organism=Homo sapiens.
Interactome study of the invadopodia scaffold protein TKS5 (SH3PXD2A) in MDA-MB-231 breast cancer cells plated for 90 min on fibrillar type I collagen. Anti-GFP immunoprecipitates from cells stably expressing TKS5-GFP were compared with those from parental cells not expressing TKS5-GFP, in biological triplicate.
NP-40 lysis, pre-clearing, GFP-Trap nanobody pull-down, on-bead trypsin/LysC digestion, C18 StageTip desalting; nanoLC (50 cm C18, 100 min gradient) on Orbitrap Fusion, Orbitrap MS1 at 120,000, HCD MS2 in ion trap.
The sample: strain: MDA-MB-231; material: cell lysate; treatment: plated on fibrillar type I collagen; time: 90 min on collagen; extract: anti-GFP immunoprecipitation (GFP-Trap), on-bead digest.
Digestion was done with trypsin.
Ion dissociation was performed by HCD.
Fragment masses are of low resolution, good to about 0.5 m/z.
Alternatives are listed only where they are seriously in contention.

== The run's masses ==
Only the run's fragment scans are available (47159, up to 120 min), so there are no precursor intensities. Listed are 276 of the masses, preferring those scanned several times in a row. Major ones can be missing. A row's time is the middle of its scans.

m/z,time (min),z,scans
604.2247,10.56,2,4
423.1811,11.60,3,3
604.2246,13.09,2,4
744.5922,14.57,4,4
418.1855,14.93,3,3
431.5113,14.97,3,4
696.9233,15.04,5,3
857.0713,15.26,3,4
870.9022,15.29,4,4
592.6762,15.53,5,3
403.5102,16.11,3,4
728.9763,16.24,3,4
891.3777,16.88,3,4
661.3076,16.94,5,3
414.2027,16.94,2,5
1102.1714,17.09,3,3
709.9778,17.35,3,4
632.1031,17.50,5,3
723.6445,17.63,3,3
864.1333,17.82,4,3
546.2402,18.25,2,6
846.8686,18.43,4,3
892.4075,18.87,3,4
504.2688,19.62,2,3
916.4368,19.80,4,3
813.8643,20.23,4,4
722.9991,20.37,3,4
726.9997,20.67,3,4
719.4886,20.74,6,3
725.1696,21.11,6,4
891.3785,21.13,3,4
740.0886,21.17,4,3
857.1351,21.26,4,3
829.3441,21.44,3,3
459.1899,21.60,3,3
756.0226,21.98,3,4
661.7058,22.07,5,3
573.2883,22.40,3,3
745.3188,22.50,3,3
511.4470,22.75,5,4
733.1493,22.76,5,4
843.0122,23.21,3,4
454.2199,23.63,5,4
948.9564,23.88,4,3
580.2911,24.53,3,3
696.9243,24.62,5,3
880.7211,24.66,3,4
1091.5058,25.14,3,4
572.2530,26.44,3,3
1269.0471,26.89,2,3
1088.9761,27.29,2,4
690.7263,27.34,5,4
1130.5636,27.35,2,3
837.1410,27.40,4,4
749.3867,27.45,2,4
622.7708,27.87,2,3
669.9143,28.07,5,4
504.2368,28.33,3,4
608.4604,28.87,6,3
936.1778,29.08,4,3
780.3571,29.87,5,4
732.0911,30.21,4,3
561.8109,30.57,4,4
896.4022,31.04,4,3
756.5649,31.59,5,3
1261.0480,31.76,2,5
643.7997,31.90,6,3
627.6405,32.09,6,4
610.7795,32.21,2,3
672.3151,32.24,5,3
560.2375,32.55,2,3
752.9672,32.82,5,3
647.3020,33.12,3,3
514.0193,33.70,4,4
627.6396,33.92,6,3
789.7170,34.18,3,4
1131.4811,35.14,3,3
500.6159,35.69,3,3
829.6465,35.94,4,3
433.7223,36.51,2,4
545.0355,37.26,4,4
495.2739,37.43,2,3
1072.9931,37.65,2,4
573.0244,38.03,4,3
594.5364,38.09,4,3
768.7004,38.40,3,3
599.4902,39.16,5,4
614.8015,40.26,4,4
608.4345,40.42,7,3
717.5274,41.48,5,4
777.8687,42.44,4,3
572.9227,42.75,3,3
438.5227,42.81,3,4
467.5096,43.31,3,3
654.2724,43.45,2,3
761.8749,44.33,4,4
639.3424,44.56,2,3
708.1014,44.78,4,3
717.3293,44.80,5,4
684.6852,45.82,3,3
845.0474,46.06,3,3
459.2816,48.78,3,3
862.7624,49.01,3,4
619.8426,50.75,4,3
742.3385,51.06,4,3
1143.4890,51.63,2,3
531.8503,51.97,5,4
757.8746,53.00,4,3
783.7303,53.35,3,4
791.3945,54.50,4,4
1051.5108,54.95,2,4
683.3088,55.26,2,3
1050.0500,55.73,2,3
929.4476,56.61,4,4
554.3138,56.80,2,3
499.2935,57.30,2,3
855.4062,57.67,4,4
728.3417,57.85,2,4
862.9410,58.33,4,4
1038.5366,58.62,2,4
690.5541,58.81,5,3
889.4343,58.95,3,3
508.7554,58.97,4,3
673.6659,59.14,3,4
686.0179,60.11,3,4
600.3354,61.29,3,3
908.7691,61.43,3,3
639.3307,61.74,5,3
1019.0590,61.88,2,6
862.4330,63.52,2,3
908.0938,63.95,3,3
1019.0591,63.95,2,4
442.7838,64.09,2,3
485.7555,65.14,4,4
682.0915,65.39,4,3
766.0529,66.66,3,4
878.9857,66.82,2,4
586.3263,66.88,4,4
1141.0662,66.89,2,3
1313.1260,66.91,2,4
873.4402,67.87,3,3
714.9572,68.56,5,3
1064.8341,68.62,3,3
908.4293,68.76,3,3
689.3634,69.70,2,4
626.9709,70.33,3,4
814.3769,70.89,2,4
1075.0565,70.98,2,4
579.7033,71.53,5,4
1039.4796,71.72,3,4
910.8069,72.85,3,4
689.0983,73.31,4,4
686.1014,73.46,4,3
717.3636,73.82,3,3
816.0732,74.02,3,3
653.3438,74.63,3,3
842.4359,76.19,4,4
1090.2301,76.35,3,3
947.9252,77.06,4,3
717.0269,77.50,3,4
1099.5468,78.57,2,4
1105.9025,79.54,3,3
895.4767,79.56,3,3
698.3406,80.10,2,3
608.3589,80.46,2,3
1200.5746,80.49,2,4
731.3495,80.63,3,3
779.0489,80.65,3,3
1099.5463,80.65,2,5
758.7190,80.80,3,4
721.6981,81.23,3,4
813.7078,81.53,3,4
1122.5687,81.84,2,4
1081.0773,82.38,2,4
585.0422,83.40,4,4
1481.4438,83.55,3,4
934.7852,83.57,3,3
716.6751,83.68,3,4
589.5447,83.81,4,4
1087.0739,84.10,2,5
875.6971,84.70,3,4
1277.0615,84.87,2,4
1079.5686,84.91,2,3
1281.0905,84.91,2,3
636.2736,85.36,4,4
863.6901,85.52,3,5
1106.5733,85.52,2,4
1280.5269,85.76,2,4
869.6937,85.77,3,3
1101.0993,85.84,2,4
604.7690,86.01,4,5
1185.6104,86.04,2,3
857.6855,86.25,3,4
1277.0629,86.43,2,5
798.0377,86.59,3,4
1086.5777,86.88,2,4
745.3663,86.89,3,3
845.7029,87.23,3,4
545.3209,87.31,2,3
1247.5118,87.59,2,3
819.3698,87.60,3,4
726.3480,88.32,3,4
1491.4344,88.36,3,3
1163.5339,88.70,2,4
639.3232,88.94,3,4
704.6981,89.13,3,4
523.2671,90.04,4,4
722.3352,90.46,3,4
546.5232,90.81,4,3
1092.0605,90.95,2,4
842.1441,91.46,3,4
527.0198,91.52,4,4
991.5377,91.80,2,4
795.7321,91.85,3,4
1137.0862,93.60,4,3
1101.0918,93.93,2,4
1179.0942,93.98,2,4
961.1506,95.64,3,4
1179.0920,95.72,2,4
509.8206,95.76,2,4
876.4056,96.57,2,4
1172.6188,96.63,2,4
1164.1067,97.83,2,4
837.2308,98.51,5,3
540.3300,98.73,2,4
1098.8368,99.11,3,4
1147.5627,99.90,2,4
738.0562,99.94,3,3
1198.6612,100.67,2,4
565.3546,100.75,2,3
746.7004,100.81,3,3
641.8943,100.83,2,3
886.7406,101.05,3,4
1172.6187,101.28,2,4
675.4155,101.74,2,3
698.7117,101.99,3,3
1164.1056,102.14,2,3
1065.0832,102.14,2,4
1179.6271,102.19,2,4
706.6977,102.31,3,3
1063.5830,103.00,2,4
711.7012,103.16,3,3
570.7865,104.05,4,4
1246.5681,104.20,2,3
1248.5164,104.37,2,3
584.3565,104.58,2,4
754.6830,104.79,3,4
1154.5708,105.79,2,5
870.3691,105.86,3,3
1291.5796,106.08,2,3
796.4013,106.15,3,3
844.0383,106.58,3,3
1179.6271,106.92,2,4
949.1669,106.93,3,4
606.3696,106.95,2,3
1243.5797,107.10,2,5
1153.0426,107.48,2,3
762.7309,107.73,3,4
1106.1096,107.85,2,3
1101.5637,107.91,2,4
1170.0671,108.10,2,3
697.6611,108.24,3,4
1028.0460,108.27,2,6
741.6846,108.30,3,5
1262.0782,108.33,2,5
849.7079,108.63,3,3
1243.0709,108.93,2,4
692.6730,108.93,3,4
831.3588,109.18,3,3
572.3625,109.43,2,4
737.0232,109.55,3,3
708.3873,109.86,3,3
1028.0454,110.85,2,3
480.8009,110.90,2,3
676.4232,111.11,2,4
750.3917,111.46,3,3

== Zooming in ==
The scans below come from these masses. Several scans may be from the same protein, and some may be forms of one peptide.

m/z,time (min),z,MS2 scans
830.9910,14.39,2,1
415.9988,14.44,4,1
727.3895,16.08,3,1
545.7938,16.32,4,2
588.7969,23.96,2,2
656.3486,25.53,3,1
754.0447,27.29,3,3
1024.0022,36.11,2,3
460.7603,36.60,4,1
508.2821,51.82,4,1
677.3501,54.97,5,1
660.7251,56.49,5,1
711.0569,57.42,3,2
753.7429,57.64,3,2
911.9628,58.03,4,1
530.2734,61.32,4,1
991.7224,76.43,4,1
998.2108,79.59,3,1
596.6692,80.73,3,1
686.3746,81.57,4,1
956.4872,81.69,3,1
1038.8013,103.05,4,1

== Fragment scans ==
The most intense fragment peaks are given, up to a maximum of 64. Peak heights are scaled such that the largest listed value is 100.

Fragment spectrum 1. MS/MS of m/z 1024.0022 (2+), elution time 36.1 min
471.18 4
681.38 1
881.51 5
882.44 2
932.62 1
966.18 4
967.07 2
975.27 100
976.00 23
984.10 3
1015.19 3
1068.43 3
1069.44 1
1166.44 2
Proposed sequence: LAERAAS[Phospho]QGSDSPLLPAQR (confidence 0.40); LAERAASQGS[Phospho]DSPLLPAQR (confidence 0.15); another sequence or form (confidence 0.45)
Protein: SH3 and PX domain-containing protein 2A (SH3PXD2A, Q5TCZ1), if the peptide is right
Matched peaks for the first candidate: 471.18 y(4) | 681.38 b(7)-H3PO4 | 881.51 y(8) | 882.44 y(8)+i | 975.27 prec-H3PO4(2+) | 1015.19 prec-H2O(2+) | 1068.43 b(11)-H3PO4 | 1069.44 b(11)-H3PO4+i | 1166.44 b(11)

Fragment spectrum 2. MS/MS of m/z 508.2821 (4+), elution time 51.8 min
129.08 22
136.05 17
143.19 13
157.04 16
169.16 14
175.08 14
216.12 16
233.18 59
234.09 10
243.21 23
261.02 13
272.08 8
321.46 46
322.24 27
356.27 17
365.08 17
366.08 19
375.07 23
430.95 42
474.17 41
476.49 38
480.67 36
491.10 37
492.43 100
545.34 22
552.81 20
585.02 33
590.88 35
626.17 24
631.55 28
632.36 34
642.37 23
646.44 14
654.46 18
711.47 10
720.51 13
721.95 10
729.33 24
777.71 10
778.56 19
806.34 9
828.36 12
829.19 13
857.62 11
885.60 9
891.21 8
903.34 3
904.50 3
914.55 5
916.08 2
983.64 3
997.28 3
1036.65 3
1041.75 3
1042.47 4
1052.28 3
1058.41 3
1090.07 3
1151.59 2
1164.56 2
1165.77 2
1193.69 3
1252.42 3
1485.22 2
Proposed sequence: M[Oxidation]INTDLSRILKSPEIQR (confidence 0.99)
Protein: Large ribosomal subunit protein uL4 (RPL4, P36578)
Matched peaks: 157.04 y(1)-H2O | 175.08 y(1) | 233.18 a(2) | 243.21 b(2)-H2O | 261.02 b(2) | 375.07 b(3) | 474.17 b(8)(2+) | 480.67 y(12)(3+) | 545.34 y(4) | 552.81 y(14)(3+) | 590.88 y(15)(3+) | 642.37 y(5) | 711.47 y(12)-H2O(2+) or y(6)-H2O | 720.51 y(12)(2+) | 729.33 y(6) | 777.71 y(13)(2+) | 828.36 y(14)(2+) | 857.62 y(7) | 885.60 y(15)(2+) | 1042.47 b(9)-H2O

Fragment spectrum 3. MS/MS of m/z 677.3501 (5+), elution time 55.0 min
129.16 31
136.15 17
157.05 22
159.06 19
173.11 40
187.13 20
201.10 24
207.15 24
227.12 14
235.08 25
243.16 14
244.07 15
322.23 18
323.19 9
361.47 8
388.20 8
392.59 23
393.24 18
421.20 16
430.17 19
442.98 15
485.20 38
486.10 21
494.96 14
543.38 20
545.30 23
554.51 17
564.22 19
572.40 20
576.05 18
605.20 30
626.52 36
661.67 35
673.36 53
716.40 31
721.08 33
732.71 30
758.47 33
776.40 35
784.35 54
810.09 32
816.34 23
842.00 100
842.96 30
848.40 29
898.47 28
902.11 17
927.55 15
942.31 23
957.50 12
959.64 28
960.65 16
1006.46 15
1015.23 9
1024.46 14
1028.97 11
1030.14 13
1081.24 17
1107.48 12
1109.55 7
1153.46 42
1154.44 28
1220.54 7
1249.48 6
Proposed sequence: TQGRTEVSFTLNEDLANIHDIGGKPASVSAPR as its M+2 isotope (confidence 0.85); another sequence or form (confidence 0.15)
Protein: General transcription factor IIF subunit 2 (GTF2F2, P13984)
Matched peaks: 157.05 y(1)-H2O | 430.17 y(4) | 485.20 y(10)(2+) | 554.51 b(10)(2+) | 564.22 y(17)(3+) | 721.08 y(21)(3+) | 784.35 y(8) | 810.09 y(16)(2+) | 902.11 y(18)(2+) | 959.64 y(19)(2+) | 1006.46 b(9) | 1015.23 y(20)-H2O(2+) | 1024.46 y(20)(2+) | 1081.24 y(21)(2+) | 1107.48 b(10) | 1220.54 b(11)

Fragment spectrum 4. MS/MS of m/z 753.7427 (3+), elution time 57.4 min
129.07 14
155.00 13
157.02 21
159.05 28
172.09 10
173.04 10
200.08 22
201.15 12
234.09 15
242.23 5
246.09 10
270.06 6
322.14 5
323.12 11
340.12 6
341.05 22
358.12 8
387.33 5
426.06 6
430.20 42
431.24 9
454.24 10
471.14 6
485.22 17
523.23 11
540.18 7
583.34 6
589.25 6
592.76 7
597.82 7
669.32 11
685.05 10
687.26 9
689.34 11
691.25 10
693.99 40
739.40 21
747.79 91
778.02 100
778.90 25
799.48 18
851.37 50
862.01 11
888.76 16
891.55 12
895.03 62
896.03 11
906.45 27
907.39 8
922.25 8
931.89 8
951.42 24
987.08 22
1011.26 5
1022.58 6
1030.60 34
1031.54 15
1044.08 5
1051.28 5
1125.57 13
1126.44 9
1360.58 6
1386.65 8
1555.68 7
Proposed sequence: QASALSFPAPPSRPLPPDPVSK (confidence 0.99)
Protein: Disintegrin and metalloproteinase domain-containing protein 15 (ADAM15, Q13444)
Matched peaks: 129.07 y(1)-H2O | 172.09 a(2) | 200.08 b(2) | 234.09 y(2) | 270.06 b(3)-NH3 | 340.12 b(4)-H2O | 341.05 b(4)-NH3 | 358.12 b(4) | 430.20 y(4) | 431.24 y(4)+i | 454.24 b(5)-NH3 | 471.14 b(5) | 540.18 b(6)-H2O | 685.05 y(13)-H2O(2+) | 687.26 b(7)-H2O | 693.99 y(13)(2+) | 739.40 y(7) | 747.79 prec-H2O(3+) | 778.02 y(15)(2+) | 851.37 y(16)(2+) | 895.03 y(17)(2+) | 906.45 b(18)-H2O(2+) | 951.42 y(18)(2+) | 987.08 y(19)(2+) | 1030.60 y(20)(2+) | 1386.65 y(13)

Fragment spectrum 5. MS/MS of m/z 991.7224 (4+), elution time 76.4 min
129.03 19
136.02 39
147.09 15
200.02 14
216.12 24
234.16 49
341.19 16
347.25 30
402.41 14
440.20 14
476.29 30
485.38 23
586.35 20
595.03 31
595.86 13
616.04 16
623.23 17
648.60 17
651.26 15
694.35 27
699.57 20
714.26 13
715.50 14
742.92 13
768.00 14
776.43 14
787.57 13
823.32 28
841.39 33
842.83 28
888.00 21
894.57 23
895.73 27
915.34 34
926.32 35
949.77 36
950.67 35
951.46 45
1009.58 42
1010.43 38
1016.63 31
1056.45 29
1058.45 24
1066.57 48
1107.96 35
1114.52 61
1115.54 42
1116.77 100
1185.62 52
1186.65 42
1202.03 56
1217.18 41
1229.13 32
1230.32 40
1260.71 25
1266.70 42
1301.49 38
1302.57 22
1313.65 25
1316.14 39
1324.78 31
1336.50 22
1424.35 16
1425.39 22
Proposed sequence: GDYFRYLSEVASGDNKQTTVSNSQQAYQEAFEISK as its M+3 isotope (confidence 0.99)
Protein: 14-3-3 protein beta/alpha (YWHAB, P31946)
Matched peaks: 129.03 y(1)-H2O | 136.02 imm. Y | 147.09 y(1) | 216.12 y(2)-H2O | 234.16 y(2) | 347.25 y(3) | 476.29 y(4) | 616.04 b(10)(2+) | 623.23 y(5) | 651.26 b(11)(2+) | 694.35 y(6) | 823.32 y(7) | 915.34 b(7) | 926.32 b(25)(3+) | 949.77 b(26)(3+) | 951.46 y(8) | 1058.45 b(19)-NH3(2+) or b(19)-H2O(2+) | 1114.52 y(9) | 1115.54 y(9)+i | 1116.77 b(20)(2+) | 1185.62 y(10) | 1186.65 y(10)+i | 1217.18 b(22)(2+) | 1230.32 b(10) | 1260.71 b(23)(2+) | 1301.49 b(11) | 1302.57 b(11)+i | 1313.65 y(11) | 1324.78 b(24)(2+) | 1424.35 b(26)(2+)

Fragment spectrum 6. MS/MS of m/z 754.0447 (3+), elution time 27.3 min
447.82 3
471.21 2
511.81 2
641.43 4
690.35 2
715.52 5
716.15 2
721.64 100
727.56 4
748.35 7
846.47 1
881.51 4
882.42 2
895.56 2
Proposed sequence: GRLAERAAS[Phospho]QGSDSPLLPAQR (confidence 0.50); another sequence or form (confidence 0.50)
Protein: SH3 and PX domain-containing protein 2A (SH3PXD2A, Q5TCZ1), if the peptide is right
Matched peaks: 447.82 b(9)-H3PO4(2+) | 471.21 y(4) | 511.81 b(10)-H3PO4(2+) | 641.43 b(13)-H3PO4(2+) | 690.35 b(13)(2+) | 721.64 prec-H3PO4(3+) | 748.35 prec-H2O(3+) | 846.47 b(17)-H3PO4(2+) | 881.51 y(8) | 882.42 y(8)+i

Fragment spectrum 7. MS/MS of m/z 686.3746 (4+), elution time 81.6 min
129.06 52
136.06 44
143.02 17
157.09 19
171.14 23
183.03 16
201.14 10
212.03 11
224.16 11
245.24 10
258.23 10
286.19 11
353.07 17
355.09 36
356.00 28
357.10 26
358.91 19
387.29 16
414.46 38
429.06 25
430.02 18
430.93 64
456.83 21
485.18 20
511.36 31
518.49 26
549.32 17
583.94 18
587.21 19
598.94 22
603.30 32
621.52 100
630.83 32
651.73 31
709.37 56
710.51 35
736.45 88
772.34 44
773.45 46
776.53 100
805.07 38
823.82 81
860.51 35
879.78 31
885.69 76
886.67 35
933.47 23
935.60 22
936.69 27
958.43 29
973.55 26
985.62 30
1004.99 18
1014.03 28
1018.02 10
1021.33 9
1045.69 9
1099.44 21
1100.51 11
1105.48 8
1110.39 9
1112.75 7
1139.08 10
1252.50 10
Proposed sequence: SRVDLSNVLDLHAFDSLSGISLQKK (confidence 0.99)
Protein: Zinc-regulated GTPase metalloprotein activator 1E (ZNG1E, Q5RIA9) (or a close relative)
Matched peaks: 129.06 y(1)-H2O | 258.23 y(2)-NH3 | 286.19 b(5)(2+) | 358.91 y(6)(2+) | 430.93 y(8)(2+) | 511.36 y(14)(3+) | 587.21 y(16)(3+) | 603.30 y(5) | 772.34 b(7) | 773.45 y(7) | 823.82 b(23)(3+) | 860.51 y(8) | 879.78 y(16)(2+) | 885.69 b(16)(2+) | 936.69 y(17)(2+) | 973.55 y(9) | 985.62 b(18)(2+) | 1004.99 b(19)-H2O(2+) | 1014.03 b(19)(2+) | 1099.44 b(10) | 1100.51 b(10)+i

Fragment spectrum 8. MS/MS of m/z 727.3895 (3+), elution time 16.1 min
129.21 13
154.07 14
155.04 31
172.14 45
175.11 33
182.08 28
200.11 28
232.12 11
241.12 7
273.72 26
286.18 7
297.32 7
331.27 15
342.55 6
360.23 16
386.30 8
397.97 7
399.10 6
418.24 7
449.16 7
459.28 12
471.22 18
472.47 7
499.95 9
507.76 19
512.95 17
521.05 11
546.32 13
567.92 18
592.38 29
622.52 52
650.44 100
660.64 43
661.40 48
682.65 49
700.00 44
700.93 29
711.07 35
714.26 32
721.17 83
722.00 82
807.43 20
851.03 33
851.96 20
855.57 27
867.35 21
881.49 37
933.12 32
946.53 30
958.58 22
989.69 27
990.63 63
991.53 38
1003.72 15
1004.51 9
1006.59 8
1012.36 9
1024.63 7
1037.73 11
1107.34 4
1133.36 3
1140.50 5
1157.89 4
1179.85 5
Proposed sequence: GRLAERAASQGSDSPLLPAQR (confidence 0.90)
Protein: SH3 and PX domain-containing protein 2A (SH3PXD2A, Q5TCZ1)
Matched peaks: 175.11 y(1) | 200.11 b(4)(2+) | 286.18 y(2)-NH3 | 342.55 b(6)(2+) | 471.22 y(4) | 521.05 b(10)(2+) | 650.44 b(13)(2+) | 714.26 y(14)(2+) | 807.43 b(8)-H2O | 855.57 b(17)(2+) | 881.49 y(8) | 1003.72 b(20)(2+) | 1140.50 y(11)

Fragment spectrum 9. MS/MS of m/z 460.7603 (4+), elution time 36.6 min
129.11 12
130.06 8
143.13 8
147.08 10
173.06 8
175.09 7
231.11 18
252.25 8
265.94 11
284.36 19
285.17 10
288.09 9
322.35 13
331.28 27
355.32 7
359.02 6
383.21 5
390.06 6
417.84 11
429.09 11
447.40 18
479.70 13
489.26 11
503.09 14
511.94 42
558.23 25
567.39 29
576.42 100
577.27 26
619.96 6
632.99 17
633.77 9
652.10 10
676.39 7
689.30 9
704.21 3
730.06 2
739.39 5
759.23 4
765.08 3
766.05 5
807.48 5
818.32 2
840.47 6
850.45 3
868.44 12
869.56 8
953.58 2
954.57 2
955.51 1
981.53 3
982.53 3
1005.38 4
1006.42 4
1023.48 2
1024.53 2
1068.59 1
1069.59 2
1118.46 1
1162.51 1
Proposed sequence: AGRGFSLEELRVAGIHK (confidence 0.99)
Protein: Large ribosomal subunit protein eL13 (RPL13, P26373)
Matched peaks: 129.11 b(2) | 147.08 y(1) | 284.36 y(2) | 447.40 y(8)(2+) | 489.26 b(5) | 511.94 y(9)(2+) | 558.23 b(6)-H2O | 567.39 y(10)-H2O(2+) | 576.42 y(10)(2+) | 632.99 y(11)(2+) | 676.39 y(12)(2+) | 689.30 b(7) | 818.32 b(8)

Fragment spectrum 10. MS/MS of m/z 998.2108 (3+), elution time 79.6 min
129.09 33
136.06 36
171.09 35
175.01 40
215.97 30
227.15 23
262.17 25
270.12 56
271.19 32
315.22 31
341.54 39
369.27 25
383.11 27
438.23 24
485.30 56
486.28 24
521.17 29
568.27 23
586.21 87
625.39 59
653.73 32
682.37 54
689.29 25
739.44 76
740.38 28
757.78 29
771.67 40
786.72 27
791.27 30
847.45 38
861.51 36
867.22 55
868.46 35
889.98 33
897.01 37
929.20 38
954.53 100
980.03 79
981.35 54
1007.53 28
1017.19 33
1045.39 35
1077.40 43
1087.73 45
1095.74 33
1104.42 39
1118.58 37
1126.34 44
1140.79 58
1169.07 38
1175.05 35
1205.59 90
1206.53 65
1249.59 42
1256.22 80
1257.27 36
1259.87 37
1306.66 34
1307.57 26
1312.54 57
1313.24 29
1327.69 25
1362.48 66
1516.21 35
Proposed sequence: GLVVLTPERSYTLEQGPGDLQGPPIISR (confidence 0.90)
Protein: Disintegrin and metalloproteinase domain-containing protein 15 (ADAM15, Q13444)
Matched peaks: 136.06 imm. Y | 171.09 b(2) | 175.01 y(1) | 262.17 y(2) | 270.12 b(3) | 369.27 b(4) | 568.27 y(5)-NH3 | 625.39 y(12)(2+) | 682.37 y(6) | 739.44 y(7) | 740.38 y(7)+i | 791.27 b(8)-H2O | 1095.74 y(10) | 1205.59 y(22)(2+) | 1249.59 y(12) | 1256.22 y(23)(2+) | 1306.66 y(13) | 1307.57 y(13)+i | 1312.54 y(24)(2+) | 1362.48 y(25)(2+)

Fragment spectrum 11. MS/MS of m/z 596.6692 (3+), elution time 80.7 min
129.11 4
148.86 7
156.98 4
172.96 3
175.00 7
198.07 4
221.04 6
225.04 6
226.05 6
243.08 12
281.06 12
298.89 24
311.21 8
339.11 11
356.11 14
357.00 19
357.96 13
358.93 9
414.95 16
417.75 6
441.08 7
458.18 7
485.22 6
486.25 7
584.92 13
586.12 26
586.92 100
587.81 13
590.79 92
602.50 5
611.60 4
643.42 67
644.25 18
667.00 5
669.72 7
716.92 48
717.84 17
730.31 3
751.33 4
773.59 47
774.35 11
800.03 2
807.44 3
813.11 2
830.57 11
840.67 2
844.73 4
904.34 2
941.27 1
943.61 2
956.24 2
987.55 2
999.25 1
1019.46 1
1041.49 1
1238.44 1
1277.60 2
Proposed sequence: QNLFLGSLTSRLWPR (confidence 0.99)
Protein: Mitochondrial import inner membrane translocase subunit TIM50 (TIMM50, Q3ZCQ8)
Matched peaks: 156.98 y(1)-H2O | 175.00 y(1) | 225.04 b(2)-H2O | 226.05 b(2)-NH3 | 243.08 b(2) | 339.11 b(3)-NH3 | 356.11 b(3) | 441.08 y(3)-NH3 | 485.22 b(4)-H2O | 486.25 b(4)-NH3 | 586.92 y(10)(2+) | 590.79 prec-H2O(3+) | 643.42 y(11)(2+) | 716.92 y(12)(2+) | 773.59 y(13)(2+) | 807.44 b(14)(2+) | 830.57 y(14)(2+)

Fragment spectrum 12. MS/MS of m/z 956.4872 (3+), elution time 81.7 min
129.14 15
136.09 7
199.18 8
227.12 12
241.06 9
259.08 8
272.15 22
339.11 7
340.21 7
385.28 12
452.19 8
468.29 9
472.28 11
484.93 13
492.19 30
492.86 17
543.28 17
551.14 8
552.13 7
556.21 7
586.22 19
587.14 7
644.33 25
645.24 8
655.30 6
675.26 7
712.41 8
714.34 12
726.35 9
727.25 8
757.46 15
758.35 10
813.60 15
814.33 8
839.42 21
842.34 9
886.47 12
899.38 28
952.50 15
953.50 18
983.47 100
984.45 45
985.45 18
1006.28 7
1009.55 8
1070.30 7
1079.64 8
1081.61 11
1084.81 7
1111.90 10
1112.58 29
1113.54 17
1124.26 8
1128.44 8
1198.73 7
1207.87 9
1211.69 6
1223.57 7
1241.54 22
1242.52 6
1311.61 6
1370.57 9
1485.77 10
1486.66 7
Proposed sequence: IKQADVALLEETADEEEPELTASLPR (confidence 0.99)
Protein: E3 ubiquitin-protein ligase TRIM32 (TRIM32, Q13049)
Matched peaks: 272.15 y(2) | 385.28 y(3) | 472.28 y(4) | 492.19 y(9)(2+) | 543.28 y(5) | 556.21 b(5) | 644.33 y(6) | 645.24 y(6)+i | 655.30 b(6) | 726.35 b(7) | 757.46 y(7) | 814.33 b(15)(2+) | 839.42 b(8) | 886.47 y(8) | 952.50 b(9) | 983.47 y(9) | 984.45 y(9)+i | 1081.61 b(10) | 1112.58 y(10) | 1113.54 y(10)+i | 1198.73 b(22)(2+) | 1223.57 y(11)-H2O | 1241.54 y(11) | 1242.52 y(11)+i | 1311.61 b(12) | 1370.57 y(12) | 1485.77 y(13) | 1486.66 y(13)+i

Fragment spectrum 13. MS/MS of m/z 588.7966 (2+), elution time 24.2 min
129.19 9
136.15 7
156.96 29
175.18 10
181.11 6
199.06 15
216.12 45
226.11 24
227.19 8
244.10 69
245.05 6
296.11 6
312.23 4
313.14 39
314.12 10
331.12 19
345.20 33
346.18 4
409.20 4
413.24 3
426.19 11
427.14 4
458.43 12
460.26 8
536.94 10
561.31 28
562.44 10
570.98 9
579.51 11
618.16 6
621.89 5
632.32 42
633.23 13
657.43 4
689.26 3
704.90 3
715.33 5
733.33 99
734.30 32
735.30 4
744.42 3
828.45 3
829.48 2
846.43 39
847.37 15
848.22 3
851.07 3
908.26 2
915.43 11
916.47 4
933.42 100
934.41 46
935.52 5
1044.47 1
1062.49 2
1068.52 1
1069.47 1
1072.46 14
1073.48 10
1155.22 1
Proposed sequence: NESLTATDGLR (confidence 0.99)
Protein: SH3 and PX domain-containing protein 2A (SH3PXD2A, Q5TCZ1)
Matched peaks: 175.18 y(1) | 216.12 a(2) | 226.11 b(2)-H2O | 244.10 b(2) | 313.14 b(3)-H2O | 331.12 b(3) | 345.20 y(3) | 426.19 b(4)-H2O | 458.43 y(9)-H2O(2+) | 460.26 y(4) | 561.31 y(5) | 562.44 y(5)+i | 632.32 y(6) | 633.23 y(6)+i | 689.26 a(7) | 715.33 y(7)-H2O | 733.33 y(7) | 734.30 y(7)+i | 828.45 y(8)-H2O | 846.43 y(8) | 847.37 y(8)+i | 915.43 y(9)-H2O | 933.42 y(9) | 934.41 y(9)+i | 1044.47 y(10)-H2O | 1062.49 y(10)

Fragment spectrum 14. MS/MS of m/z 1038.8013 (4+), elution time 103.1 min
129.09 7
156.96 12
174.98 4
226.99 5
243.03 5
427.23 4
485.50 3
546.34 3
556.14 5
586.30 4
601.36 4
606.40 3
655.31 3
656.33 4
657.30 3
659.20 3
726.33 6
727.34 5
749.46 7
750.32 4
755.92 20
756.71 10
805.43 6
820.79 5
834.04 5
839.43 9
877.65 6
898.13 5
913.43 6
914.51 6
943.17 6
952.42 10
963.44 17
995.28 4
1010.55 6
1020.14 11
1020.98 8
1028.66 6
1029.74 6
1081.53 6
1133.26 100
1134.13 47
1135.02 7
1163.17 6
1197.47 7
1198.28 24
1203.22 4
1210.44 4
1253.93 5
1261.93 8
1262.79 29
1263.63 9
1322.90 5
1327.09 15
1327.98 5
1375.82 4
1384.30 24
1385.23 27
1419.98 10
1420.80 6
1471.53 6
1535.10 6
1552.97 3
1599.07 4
Proposed sequence: IKQADVALLEETADEEEPELTASLPRELTLQDVELLK as its M+3 isotope (confidence 0.99)
Protein: E3 ubiquitin-protein ligase TRIM32 (TRIM32, Q13049)
Matched peaks: 129.09 y(1)-H2O | 556.14 b(5) | 586.30 y(10)(2+) | 601.36 y(5) | 655.31 b(6) | 656.33 b(12)(2+) | 726.33 b(7) | 749.46 b(14)(2+) | 755.92 y(20)(3+) | 834.04 y(14)(2+) | 839.43 b(8) | 877.65 y(15)(2+) | 943.17 b(17)(2+) | 952.42 b(9) | 963.44 y(17)(2+) | 1020.14 y(18)(2+) | 1081.53 b(10) | 1133.26 y(20)(2+) | 1163.17 b(21)(2+) | 1261.93 y(22)(2+) | 1327.09 y(23)(2+) | 1384.30 y(24)(2+) | 1419.98 y(25)(2+) | 1535.10 y(27)(2+)

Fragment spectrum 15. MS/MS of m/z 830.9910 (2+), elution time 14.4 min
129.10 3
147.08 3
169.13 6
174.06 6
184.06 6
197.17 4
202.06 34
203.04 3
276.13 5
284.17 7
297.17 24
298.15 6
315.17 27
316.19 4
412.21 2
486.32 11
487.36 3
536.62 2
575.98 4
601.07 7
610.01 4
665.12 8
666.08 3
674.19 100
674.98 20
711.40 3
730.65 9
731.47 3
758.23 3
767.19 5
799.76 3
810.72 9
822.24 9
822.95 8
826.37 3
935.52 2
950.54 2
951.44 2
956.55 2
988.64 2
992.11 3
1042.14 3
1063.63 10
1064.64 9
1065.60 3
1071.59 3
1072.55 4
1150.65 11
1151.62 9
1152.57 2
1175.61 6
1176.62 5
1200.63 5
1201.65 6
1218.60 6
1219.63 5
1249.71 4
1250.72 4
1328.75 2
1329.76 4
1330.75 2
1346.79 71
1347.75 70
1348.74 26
Proposed sequence: NSIPVSPVRPKPIEK (confidence 0.99)
Protein: SH3 and PX domain-containing protein 2A (SH3PXD2A, Q5TCZ1)
Matched peaks: 129.10 y(1)-H2O | 147.08 y(1) | 174.06 a(2) | 184.06 b(2)-H2O | 202.06 b(2) | 276.13 y(2) | 297.17 b(3)-H2O | 315.17 b(3) | 412.21 b(4) | 486.32 y(4) | 487.36 y(4)+i | 575.98 y(10)(2+) | 674.19 y(12)(2+) | 711.40 y(6) | 730.65 y(13)(2+) | 822.24 prec-H2O(2+) | 822.95 prec-NH3(2+) | 950.54 b(9) | 951.44 b(9)+i | 1063.63 y(9) | 1150.65 y(10) | 1151.62 y(10)+i | 1175.61 b(11) | 1176.62 b(11)+i | 1249.71 y(11) | 1328.75 y(12)-H2O | 1329.76 y(12)-NH3 | 1330.75 y(12)-NH3+i | 1346.79 y(12) | 1347.75 y(12)+i

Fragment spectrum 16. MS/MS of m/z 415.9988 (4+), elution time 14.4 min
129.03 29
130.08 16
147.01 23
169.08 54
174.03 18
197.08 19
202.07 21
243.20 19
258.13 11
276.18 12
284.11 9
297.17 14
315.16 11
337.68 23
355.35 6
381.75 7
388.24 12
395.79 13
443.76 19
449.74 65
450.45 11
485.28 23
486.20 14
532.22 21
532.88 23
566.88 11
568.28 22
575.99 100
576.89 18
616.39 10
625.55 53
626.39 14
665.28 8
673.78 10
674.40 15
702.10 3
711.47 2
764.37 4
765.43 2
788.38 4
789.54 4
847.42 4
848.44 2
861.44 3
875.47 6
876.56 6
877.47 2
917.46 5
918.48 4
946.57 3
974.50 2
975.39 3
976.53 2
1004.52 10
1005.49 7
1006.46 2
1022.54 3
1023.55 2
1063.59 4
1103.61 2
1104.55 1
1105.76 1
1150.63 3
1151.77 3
The same neutral mass as scan 15, in a different charge state and at about the same time. Recurring here: scan 15's b(3), y(1), y(2), y(6), y(9), y(10), y(10)(2+) and y(12)(2+).
Proposed sequence: NSIPVSPVRPKPIEK (confidence 0.99)
Protein: SH3 and PX domain-containing protein 2A (SH3PXD2A, Q5TCZ1)
Matched peaks: 129.03 y(1)-H2O | 147.01 y(1) | 174.03 a(2) | 202.07 b(2) | 258.13 y(2)-H2O | 276.18 y(2) | 297.17 b(3)-H2O | 315.16 b(3) | 355.35 y(9)(3+) | 449.74 y(12)(3+) | 532.22 y(9)(2+) | 566.88 y(10)-H2O(2+) | 575.99 y(10)(2+) | 616.39 y(11)-H2O(2+) | 625.55 y(11)(2+) | 674.40 y(12)(2+) | 711.47 y(6) | 1063.59 y(9) | 1150.63 y(10) | 1151.77 y(10)+i

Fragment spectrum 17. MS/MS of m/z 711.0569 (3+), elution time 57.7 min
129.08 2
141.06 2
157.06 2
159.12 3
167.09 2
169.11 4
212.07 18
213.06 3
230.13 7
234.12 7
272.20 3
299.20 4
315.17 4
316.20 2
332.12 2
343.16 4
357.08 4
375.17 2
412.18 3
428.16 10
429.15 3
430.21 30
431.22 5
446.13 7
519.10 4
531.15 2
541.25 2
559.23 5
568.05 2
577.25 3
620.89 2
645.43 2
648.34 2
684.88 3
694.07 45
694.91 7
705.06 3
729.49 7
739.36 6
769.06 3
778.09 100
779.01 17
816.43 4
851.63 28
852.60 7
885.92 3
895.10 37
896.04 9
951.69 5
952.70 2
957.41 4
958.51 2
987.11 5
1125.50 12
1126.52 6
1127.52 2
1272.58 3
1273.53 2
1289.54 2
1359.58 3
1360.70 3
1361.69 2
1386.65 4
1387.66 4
Compared with scan 4, this peptide measures about 128.06 Da lighter. The peaks in common include that scan's y(2), y(7), y(13), y(13)(2+), y(15)(2+), y(17)(2+), y(18)(2+) and y(19)(2+). Moved by the same mass: that scan's b(4) to 230.13 (b(3) here), b(5) to 343.16 (b(4) here).
Proposed sequence: ASALSFPAPPSRPLPPDPVSK (confidence 0.99)
Protein: Disintegrin and metalloproteinase domain-containing protein 15 (ADAM15, Q13444)
Matched peaks: 129.08 y(1)-H2O | 141.06 b(2)-H2O | 159.12 b(2) | 212.07 b(3)-H2O | 230.13 b(3) | 234.12 y(2) | 343.16 b(4) | 430.21 y(4) or b(5) | 559.23 b(6)-H2O | 577.25 b(6) | 684.88 y(13)-H2O(2+) | 694.07 y(13)(2+) | 729.49 y(14)(2+) | 739.36 y(7) | 769.06 y(15)-H2O(2+) | 778.09 y(15)(2+) | 851.63 y(16)(2+) or b(17)(2+) | 885.92 y(17)-H2O(2+) | 895.10 y(17)(2+) | 951.69 y(18)(2+) | 987.11 y(19)(2+) | 1386.65 y(13) | 1387.66 y(13)+i

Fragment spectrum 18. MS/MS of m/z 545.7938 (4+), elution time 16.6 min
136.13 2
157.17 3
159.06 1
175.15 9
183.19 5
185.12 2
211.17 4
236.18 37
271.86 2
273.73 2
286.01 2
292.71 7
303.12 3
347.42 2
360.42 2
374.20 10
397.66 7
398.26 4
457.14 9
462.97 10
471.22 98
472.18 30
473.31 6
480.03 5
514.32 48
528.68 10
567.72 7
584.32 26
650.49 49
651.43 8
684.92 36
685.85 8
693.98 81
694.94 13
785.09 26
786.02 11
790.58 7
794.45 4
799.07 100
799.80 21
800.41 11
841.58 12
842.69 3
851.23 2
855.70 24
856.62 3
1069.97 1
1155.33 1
Same neutral mass as scan 8, at another charge and at about the same time. The peaks in common include that scan's b(13)(2+), b(17)(2+), y(1) and y(4).
Proposed sequence: GRLAERAASQGSDSPLLPAQR (confidence 0.99)
Protein: SH3 and PX domain-containing protein 2A (SH3PXD2A, Q5TCZ1)
Matched peaks: 157.17 y(1)-H2O | 175.15 y(1) | 236.18 y(4)(2+) | 286.01 y(2)-NH3 | 292.71 y(5)(2+) | 303.12 y(2) | 374.20 y(3) | 397.66 y(7)(2+) | 398.26 b(4) | 457.14 b(9)(2+) or b(14)-H2O(3+) | 462.97 b(14)(3+) | 471.22 y(4) | 472.18 y(4)+i | 584.32 y(5) | 650.49 b(13)(2+) | 684.92 b(14)-H2O(2+) | 693.98 b(14)(2+) | 794.45 y(7) | 799.07 b(16)(2+) | 855.70 b(17)(2+)

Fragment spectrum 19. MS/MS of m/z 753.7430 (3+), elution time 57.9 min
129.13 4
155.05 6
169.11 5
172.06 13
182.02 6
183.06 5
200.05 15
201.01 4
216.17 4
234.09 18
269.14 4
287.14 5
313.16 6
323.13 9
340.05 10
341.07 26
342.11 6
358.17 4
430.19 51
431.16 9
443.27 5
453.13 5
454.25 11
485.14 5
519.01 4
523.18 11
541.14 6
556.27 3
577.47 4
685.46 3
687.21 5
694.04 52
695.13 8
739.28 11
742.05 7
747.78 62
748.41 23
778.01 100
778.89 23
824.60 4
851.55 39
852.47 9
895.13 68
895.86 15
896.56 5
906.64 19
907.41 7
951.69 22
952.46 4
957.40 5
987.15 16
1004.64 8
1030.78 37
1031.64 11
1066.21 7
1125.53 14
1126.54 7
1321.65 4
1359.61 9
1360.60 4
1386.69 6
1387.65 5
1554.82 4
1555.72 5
Same precursor as scan 4. The peaks in common include that scan's y(13), y(13)(2+), y(15)(2+), y(16)(2+), y(17)(2+), y(18)(2+), y(19)(2+) and y(20)(2+).
Proposed sequence: QASALSFPAPPSRPLPPDPVSK (confidence 0.99)
Protein: Disintegrin and metalloproteinase domain-containing protein 15 (ADAM15, Q13444)
Matched peaks: 129.13 y(1)-H2O | 172.06 a(2) | 182.02 b(2)-H2O | 200.05 b(2) | 234.09 y(2) | 269.14 b(3)-H2O | 287.14 b(3) | 340.05 b(4)-H2O | 341.07 b(4)-NH3 | 358.17 b(4) | 430.19 y(4) | 431.16 y(4)+i | 443.27 a(5) | 453.13 b(5)-H2O | 454.25 b(5)-NH3 | 541.14 b(6)-NH3 | 694.04 y(13)(2+) | 739.28 y(7) | 747.78 prec-H2O(3+) | 778.01 y(15)(2+) | 851.55 y(16)(2+) | 852.47 y(8) | 895.13 y(17)(2+) | 906.64 b(18)-H2O(2+) | 951.69 y(18)(2+) | 987.15 y(19)(2+) | 1004.64 b(20)-H2O(2+) | 1030.78 y(20)(2+) | 1066.21 y(21)(2+) | 1386.69 y(13) | 1387.65 y(13)+i | 1554.82 y(15) | 1555.72 y(15)+i

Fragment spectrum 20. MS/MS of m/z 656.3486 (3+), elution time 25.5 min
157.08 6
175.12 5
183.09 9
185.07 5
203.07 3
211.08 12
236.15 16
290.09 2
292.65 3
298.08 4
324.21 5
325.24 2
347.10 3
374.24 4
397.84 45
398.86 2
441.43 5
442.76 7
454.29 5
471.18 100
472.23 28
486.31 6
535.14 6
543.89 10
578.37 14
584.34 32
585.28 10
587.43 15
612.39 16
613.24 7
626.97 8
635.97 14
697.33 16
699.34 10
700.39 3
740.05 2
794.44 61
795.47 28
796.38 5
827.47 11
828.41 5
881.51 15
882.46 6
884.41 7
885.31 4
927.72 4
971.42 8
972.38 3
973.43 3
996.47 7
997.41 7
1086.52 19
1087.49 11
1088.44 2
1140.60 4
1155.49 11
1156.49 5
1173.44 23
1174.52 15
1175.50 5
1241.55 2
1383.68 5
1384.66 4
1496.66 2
Against scan 18, the neutral mass is about 213.12 Da lighter. Recurring here: that scan's y(1), y(3), y(4), y(5), y(5)(2+), y(7) and y(7)(2+). Shifted by that mass, divided by the ion's charge: scan 18's b(4) to 185.07 (b(2) here), b(13)(2+) to 543.89 (b(11)(2+) here), b(14)(2+) to 587.43 (b(12)(2+) here).
Proposed sequence: LAERAASQGSDSPLLPAQR (confidence 0.99)
Protein: SH3 and PX domain-containing protein 2A (SH3PXD2A, Q5TCZ1)
Matched peaks: 175.12 y(1) | 185.07 b(2) | 292.65 y(5)(2+) | 374.24 y(3) | 397.84 y(7)(2+) | 441.43 y(8)(2+) | 442.76 b(9)(2+) | 454.29 y(4)-NH3 | 471.18 y(4) | 472.23 y(4)+i | 486.31 b(10)(2+) | 543.89 b(11)(2+) | 578.37 b(12)-H2O(2+) | 584.34 y(5) | 585.28 y(5)+i | 587.43 b(12)(2+) | 612.39 b(6) | 613.24 b(6)+i | 635.97 b(13)(2+) | 697.33 y(6) | 699.34 b(7) | 700.39 b(7)+i | 794.44 y(7) | 795.47 y(7)+i | 827.47 b(8) or y(16)(2+) | 881.51 y(8) | 882.46 y(8)+i | 884.41 b(9) | 885.31 b(9)+i | 927.72 y(18)(2+) | 971.42 b(10) | 972.38 b(10)+i | 996.47 y(9) | 1086.52 b(11) | 1087.49 b(11)+i | 1140.60 y(11) | 1155.49 b(12)-H2O | 1173.44 b(12) | 1174.52 b(12)+i | 1383.68 b(14) | 1384.66 b(14)+i | 1496.66 b(15)

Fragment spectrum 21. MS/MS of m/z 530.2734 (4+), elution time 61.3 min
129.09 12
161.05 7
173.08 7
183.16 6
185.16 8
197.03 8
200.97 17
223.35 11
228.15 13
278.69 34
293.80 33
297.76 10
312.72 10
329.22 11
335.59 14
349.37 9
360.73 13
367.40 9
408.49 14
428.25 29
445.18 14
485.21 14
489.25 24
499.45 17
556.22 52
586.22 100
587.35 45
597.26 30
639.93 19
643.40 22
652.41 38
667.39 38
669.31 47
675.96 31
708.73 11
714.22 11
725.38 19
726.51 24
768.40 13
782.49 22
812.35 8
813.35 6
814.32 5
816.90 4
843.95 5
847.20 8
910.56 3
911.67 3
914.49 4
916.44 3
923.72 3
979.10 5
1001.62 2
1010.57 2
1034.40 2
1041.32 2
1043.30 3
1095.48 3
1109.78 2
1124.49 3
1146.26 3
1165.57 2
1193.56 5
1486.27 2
Proposed sequence: AGKLDAFIYDAAVLNYM[Oxidation]AR (confidence 0.95)
Protein: Glutamate receptor ionotropic, NMDA 2D (GRIN2D, O15399)
Matched peaks: 129.09 b(2) or b(3)(2+) | 197.03 y(3)(2+) | 228.15 y(2)-H2O | 278.69 b(6)(2+) or y(4)(2+) | 335.59 y(5)(2+) | 408.49 b(8)(2+) | 485.21 b(5) | 556.22 y(4) or b(6) | 708.73 y(12)(2+) | 725.38 b(14)(2+) | 1165.57 b(11)

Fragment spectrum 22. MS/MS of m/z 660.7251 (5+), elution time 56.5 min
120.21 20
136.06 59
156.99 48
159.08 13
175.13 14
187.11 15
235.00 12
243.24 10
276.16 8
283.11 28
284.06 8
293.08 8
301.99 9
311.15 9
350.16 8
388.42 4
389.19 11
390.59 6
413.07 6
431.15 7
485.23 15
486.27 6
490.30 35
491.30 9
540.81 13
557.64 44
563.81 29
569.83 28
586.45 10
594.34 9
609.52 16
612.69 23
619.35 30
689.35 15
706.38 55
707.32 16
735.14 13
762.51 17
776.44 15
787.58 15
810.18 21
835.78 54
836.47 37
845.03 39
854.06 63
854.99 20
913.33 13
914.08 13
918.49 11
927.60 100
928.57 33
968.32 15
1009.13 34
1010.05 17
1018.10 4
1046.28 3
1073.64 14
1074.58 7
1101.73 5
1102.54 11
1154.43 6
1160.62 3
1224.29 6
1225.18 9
Proposed sequence: RALSSQHQARIEIESFYEGEDFSETLTR (confidence 0.99)
Protein: Endoplasmic reticulum chaperone BiP (HSPA5, P11021)
Matched peaks: 120.21 imm. F | 136.06 imm. Y | 156.99 y(1)-H2O | 175.13 y(1) | 276.16 y(2) | 389.19 y(3) | 390.59 b(7)(2+) | 490.30 y(4) | 491.30 y(4)+i | 540.81 b(14)(3+) | 569.83 b(15)(3+) | 619.35 y(5) | 689.35 b(12)(2+) or y(6)-NH3 | 706.38 y(6) | 707.32 y(6)+i | 735.14 b(19)(3+) | 762.51 b(7)-H2O | 845.03 b(15)-H2O(2+) | 854.06 b(15)(2+) | 918.49 b(16)-H2O(2+) | 927.60 b(16)(2+) | 968.32 y(8) | 1009.13 b(17)(2+) or b(26)(3+) | 1073.64 b(18)(2+) | 1102.54 b(19)(2+) | 1154.43 y(10) | 1224.29 b(21)(2+)

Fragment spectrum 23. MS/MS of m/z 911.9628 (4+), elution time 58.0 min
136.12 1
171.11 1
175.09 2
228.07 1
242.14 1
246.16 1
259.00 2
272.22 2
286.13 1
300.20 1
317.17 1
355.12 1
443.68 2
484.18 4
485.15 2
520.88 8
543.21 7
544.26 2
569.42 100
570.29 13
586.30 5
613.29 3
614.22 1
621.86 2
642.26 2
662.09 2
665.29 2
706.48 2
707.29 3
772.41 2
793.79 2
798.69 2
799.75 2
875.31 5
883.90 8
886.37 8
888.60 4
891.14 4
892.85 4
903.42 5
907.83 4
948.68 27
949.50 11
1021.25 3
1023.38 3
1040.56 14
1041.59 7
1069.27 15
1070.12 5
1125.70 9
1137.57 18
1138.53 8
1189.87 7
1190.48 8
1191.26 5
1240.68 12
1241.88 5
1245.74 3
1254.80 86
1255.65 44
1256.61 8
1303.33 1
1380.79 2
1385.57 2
Proposed sequence: LTVGTGGREAGARGEPSGIEPSGLEEPPGPFVPEAAR (confidence 0.99)
Protein: LIM domain-containing protein ajuba (AJUBA, Q96IF1)
Matched peaks: 175.09 y(1) | 317.17 y(3) | 520.88 y(10)(2+) | 543.21 y(5) | 544.26 y(5)+i | 569.42 y(11)(2+) | 586.30 b(7) | 772.41 y(7)-NH3 | 883.90 b(19)(2+) | 886.37 y(8) | 948.68 b(20)(2+) | 1023.38 y(10)-NH3 | 1040.56 y(10) or b(22)(2+) | 1069.27 b(23)(2+) | 1125.70 b(24)(2+) | 1137.57 y(11) | 1138.53 y(11)+i | 1190.48 b(25)(2+) | 1245.74 b(26)-H2O(2+) | 1254.80 b(26)(2+)

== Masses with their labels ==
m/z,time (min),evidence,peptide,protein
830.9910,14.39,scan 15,NSIPVSPVRPKPIEK,SH3PXD2A
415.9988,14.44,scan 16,NSIPVSPVRPKPIEK,SH3PXD2A
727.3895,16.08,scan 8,GRLAERAASQGSDSPLLPAQR,SH3PXD2A
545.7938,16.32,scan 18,GRLAERAASQGSDSPLLPAQR,SH3PXD2A
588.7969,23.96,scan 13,NESLTATDGLR,SH3PXD2A
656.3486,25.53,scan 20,LAERAASQGSDSPLLPAQR,SH3PXD2A
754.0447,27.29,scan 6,GRLAERAAS[Phospho]QGSDSPLLPAQR (only a guess),"SH3PXD2A, if the peptide is right"
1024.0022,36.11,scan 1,LAERAAS[Phospho]QGSDSPLLPAQR (only a guess),"SH3PXD2A, if the peptide is right"
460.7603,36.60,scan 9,AGRGFSLEELRVAGIHK,RPL13
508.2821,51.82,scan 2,M[Oxidation]INTDLSRILKSPEIQR,RPL4
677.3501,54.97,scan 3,TQGRTEVSFTLNEDLANIHDIGGKPASVSAPR as its M+2 isotope,GTF2F2
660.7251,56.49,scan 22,RALSSQHQARIEIESFYEGEDFSETLTR,HSPA5
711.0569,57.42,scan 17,ASALSFPAPPSRPLPPDPVSK,ADAM15
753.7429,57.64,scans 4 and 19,QASALSFPAPPSRPLPPDPVSK,ADAM15
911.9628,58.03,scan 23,LTVGTGGREAGARGEPSGIEPSGLEEPPGPFVPEAAR,AJUBA
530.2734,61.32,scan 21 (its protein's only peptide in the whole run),AGKLDAFIYDAAVLNYM[Oxidation]AR,GRIN2D (rests on one peptide)
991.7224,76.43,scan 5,GDYFRYLSEVASGDNKQTTVSNSQQAYQEAFEISK as its M+3 isotope,YWHAB
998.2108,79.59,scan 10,GLVVLTPERSYTLEQGPGDLQGPPIISR,ADAM15
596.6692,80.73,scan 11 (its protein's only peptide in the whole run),QNLFLGSLTSRLWPR,TIMM50 (rests on one peptide)
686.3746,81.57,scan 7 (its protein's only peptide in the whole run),SRVDLSNVLDLHAFDSLSGISLQKK,ZNG1E (or a close relative) (rests on one peptide)
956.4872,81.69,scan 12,IKQADVALLEETADEEEPELTASLPR,TRIM32
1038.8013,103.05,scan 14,IKQADVALLEETADEEEPELTASLPRELTLQDVELLK as its M+3 isotope,TRIM32

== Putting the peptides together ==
- Scans 4, 10, 17 and 19: 3 peptides of Disintegrin and metalloproteinase domain-containing protein 15 (ADAM15, Q13444). These scans cover residues 141-168 and 760-781 of its 863 residues.
- Scans 8, 13, 15, 16, 18 and 20: 4 peptides of SH3 and PX domain-containing protein 2A (SH3PXD2A, Q5TCZ1). These scans cover residues 1000-1010 and 1030-1065 of its 1133 residues. Scans 1 and 6 may belong here too.
- Scans 12 and 14: 2 peptides of E3 ubiquitin-protein ligase TRIM32 (TRIM32, Q13049). These scans cover residues 246-282 of its 653 residues.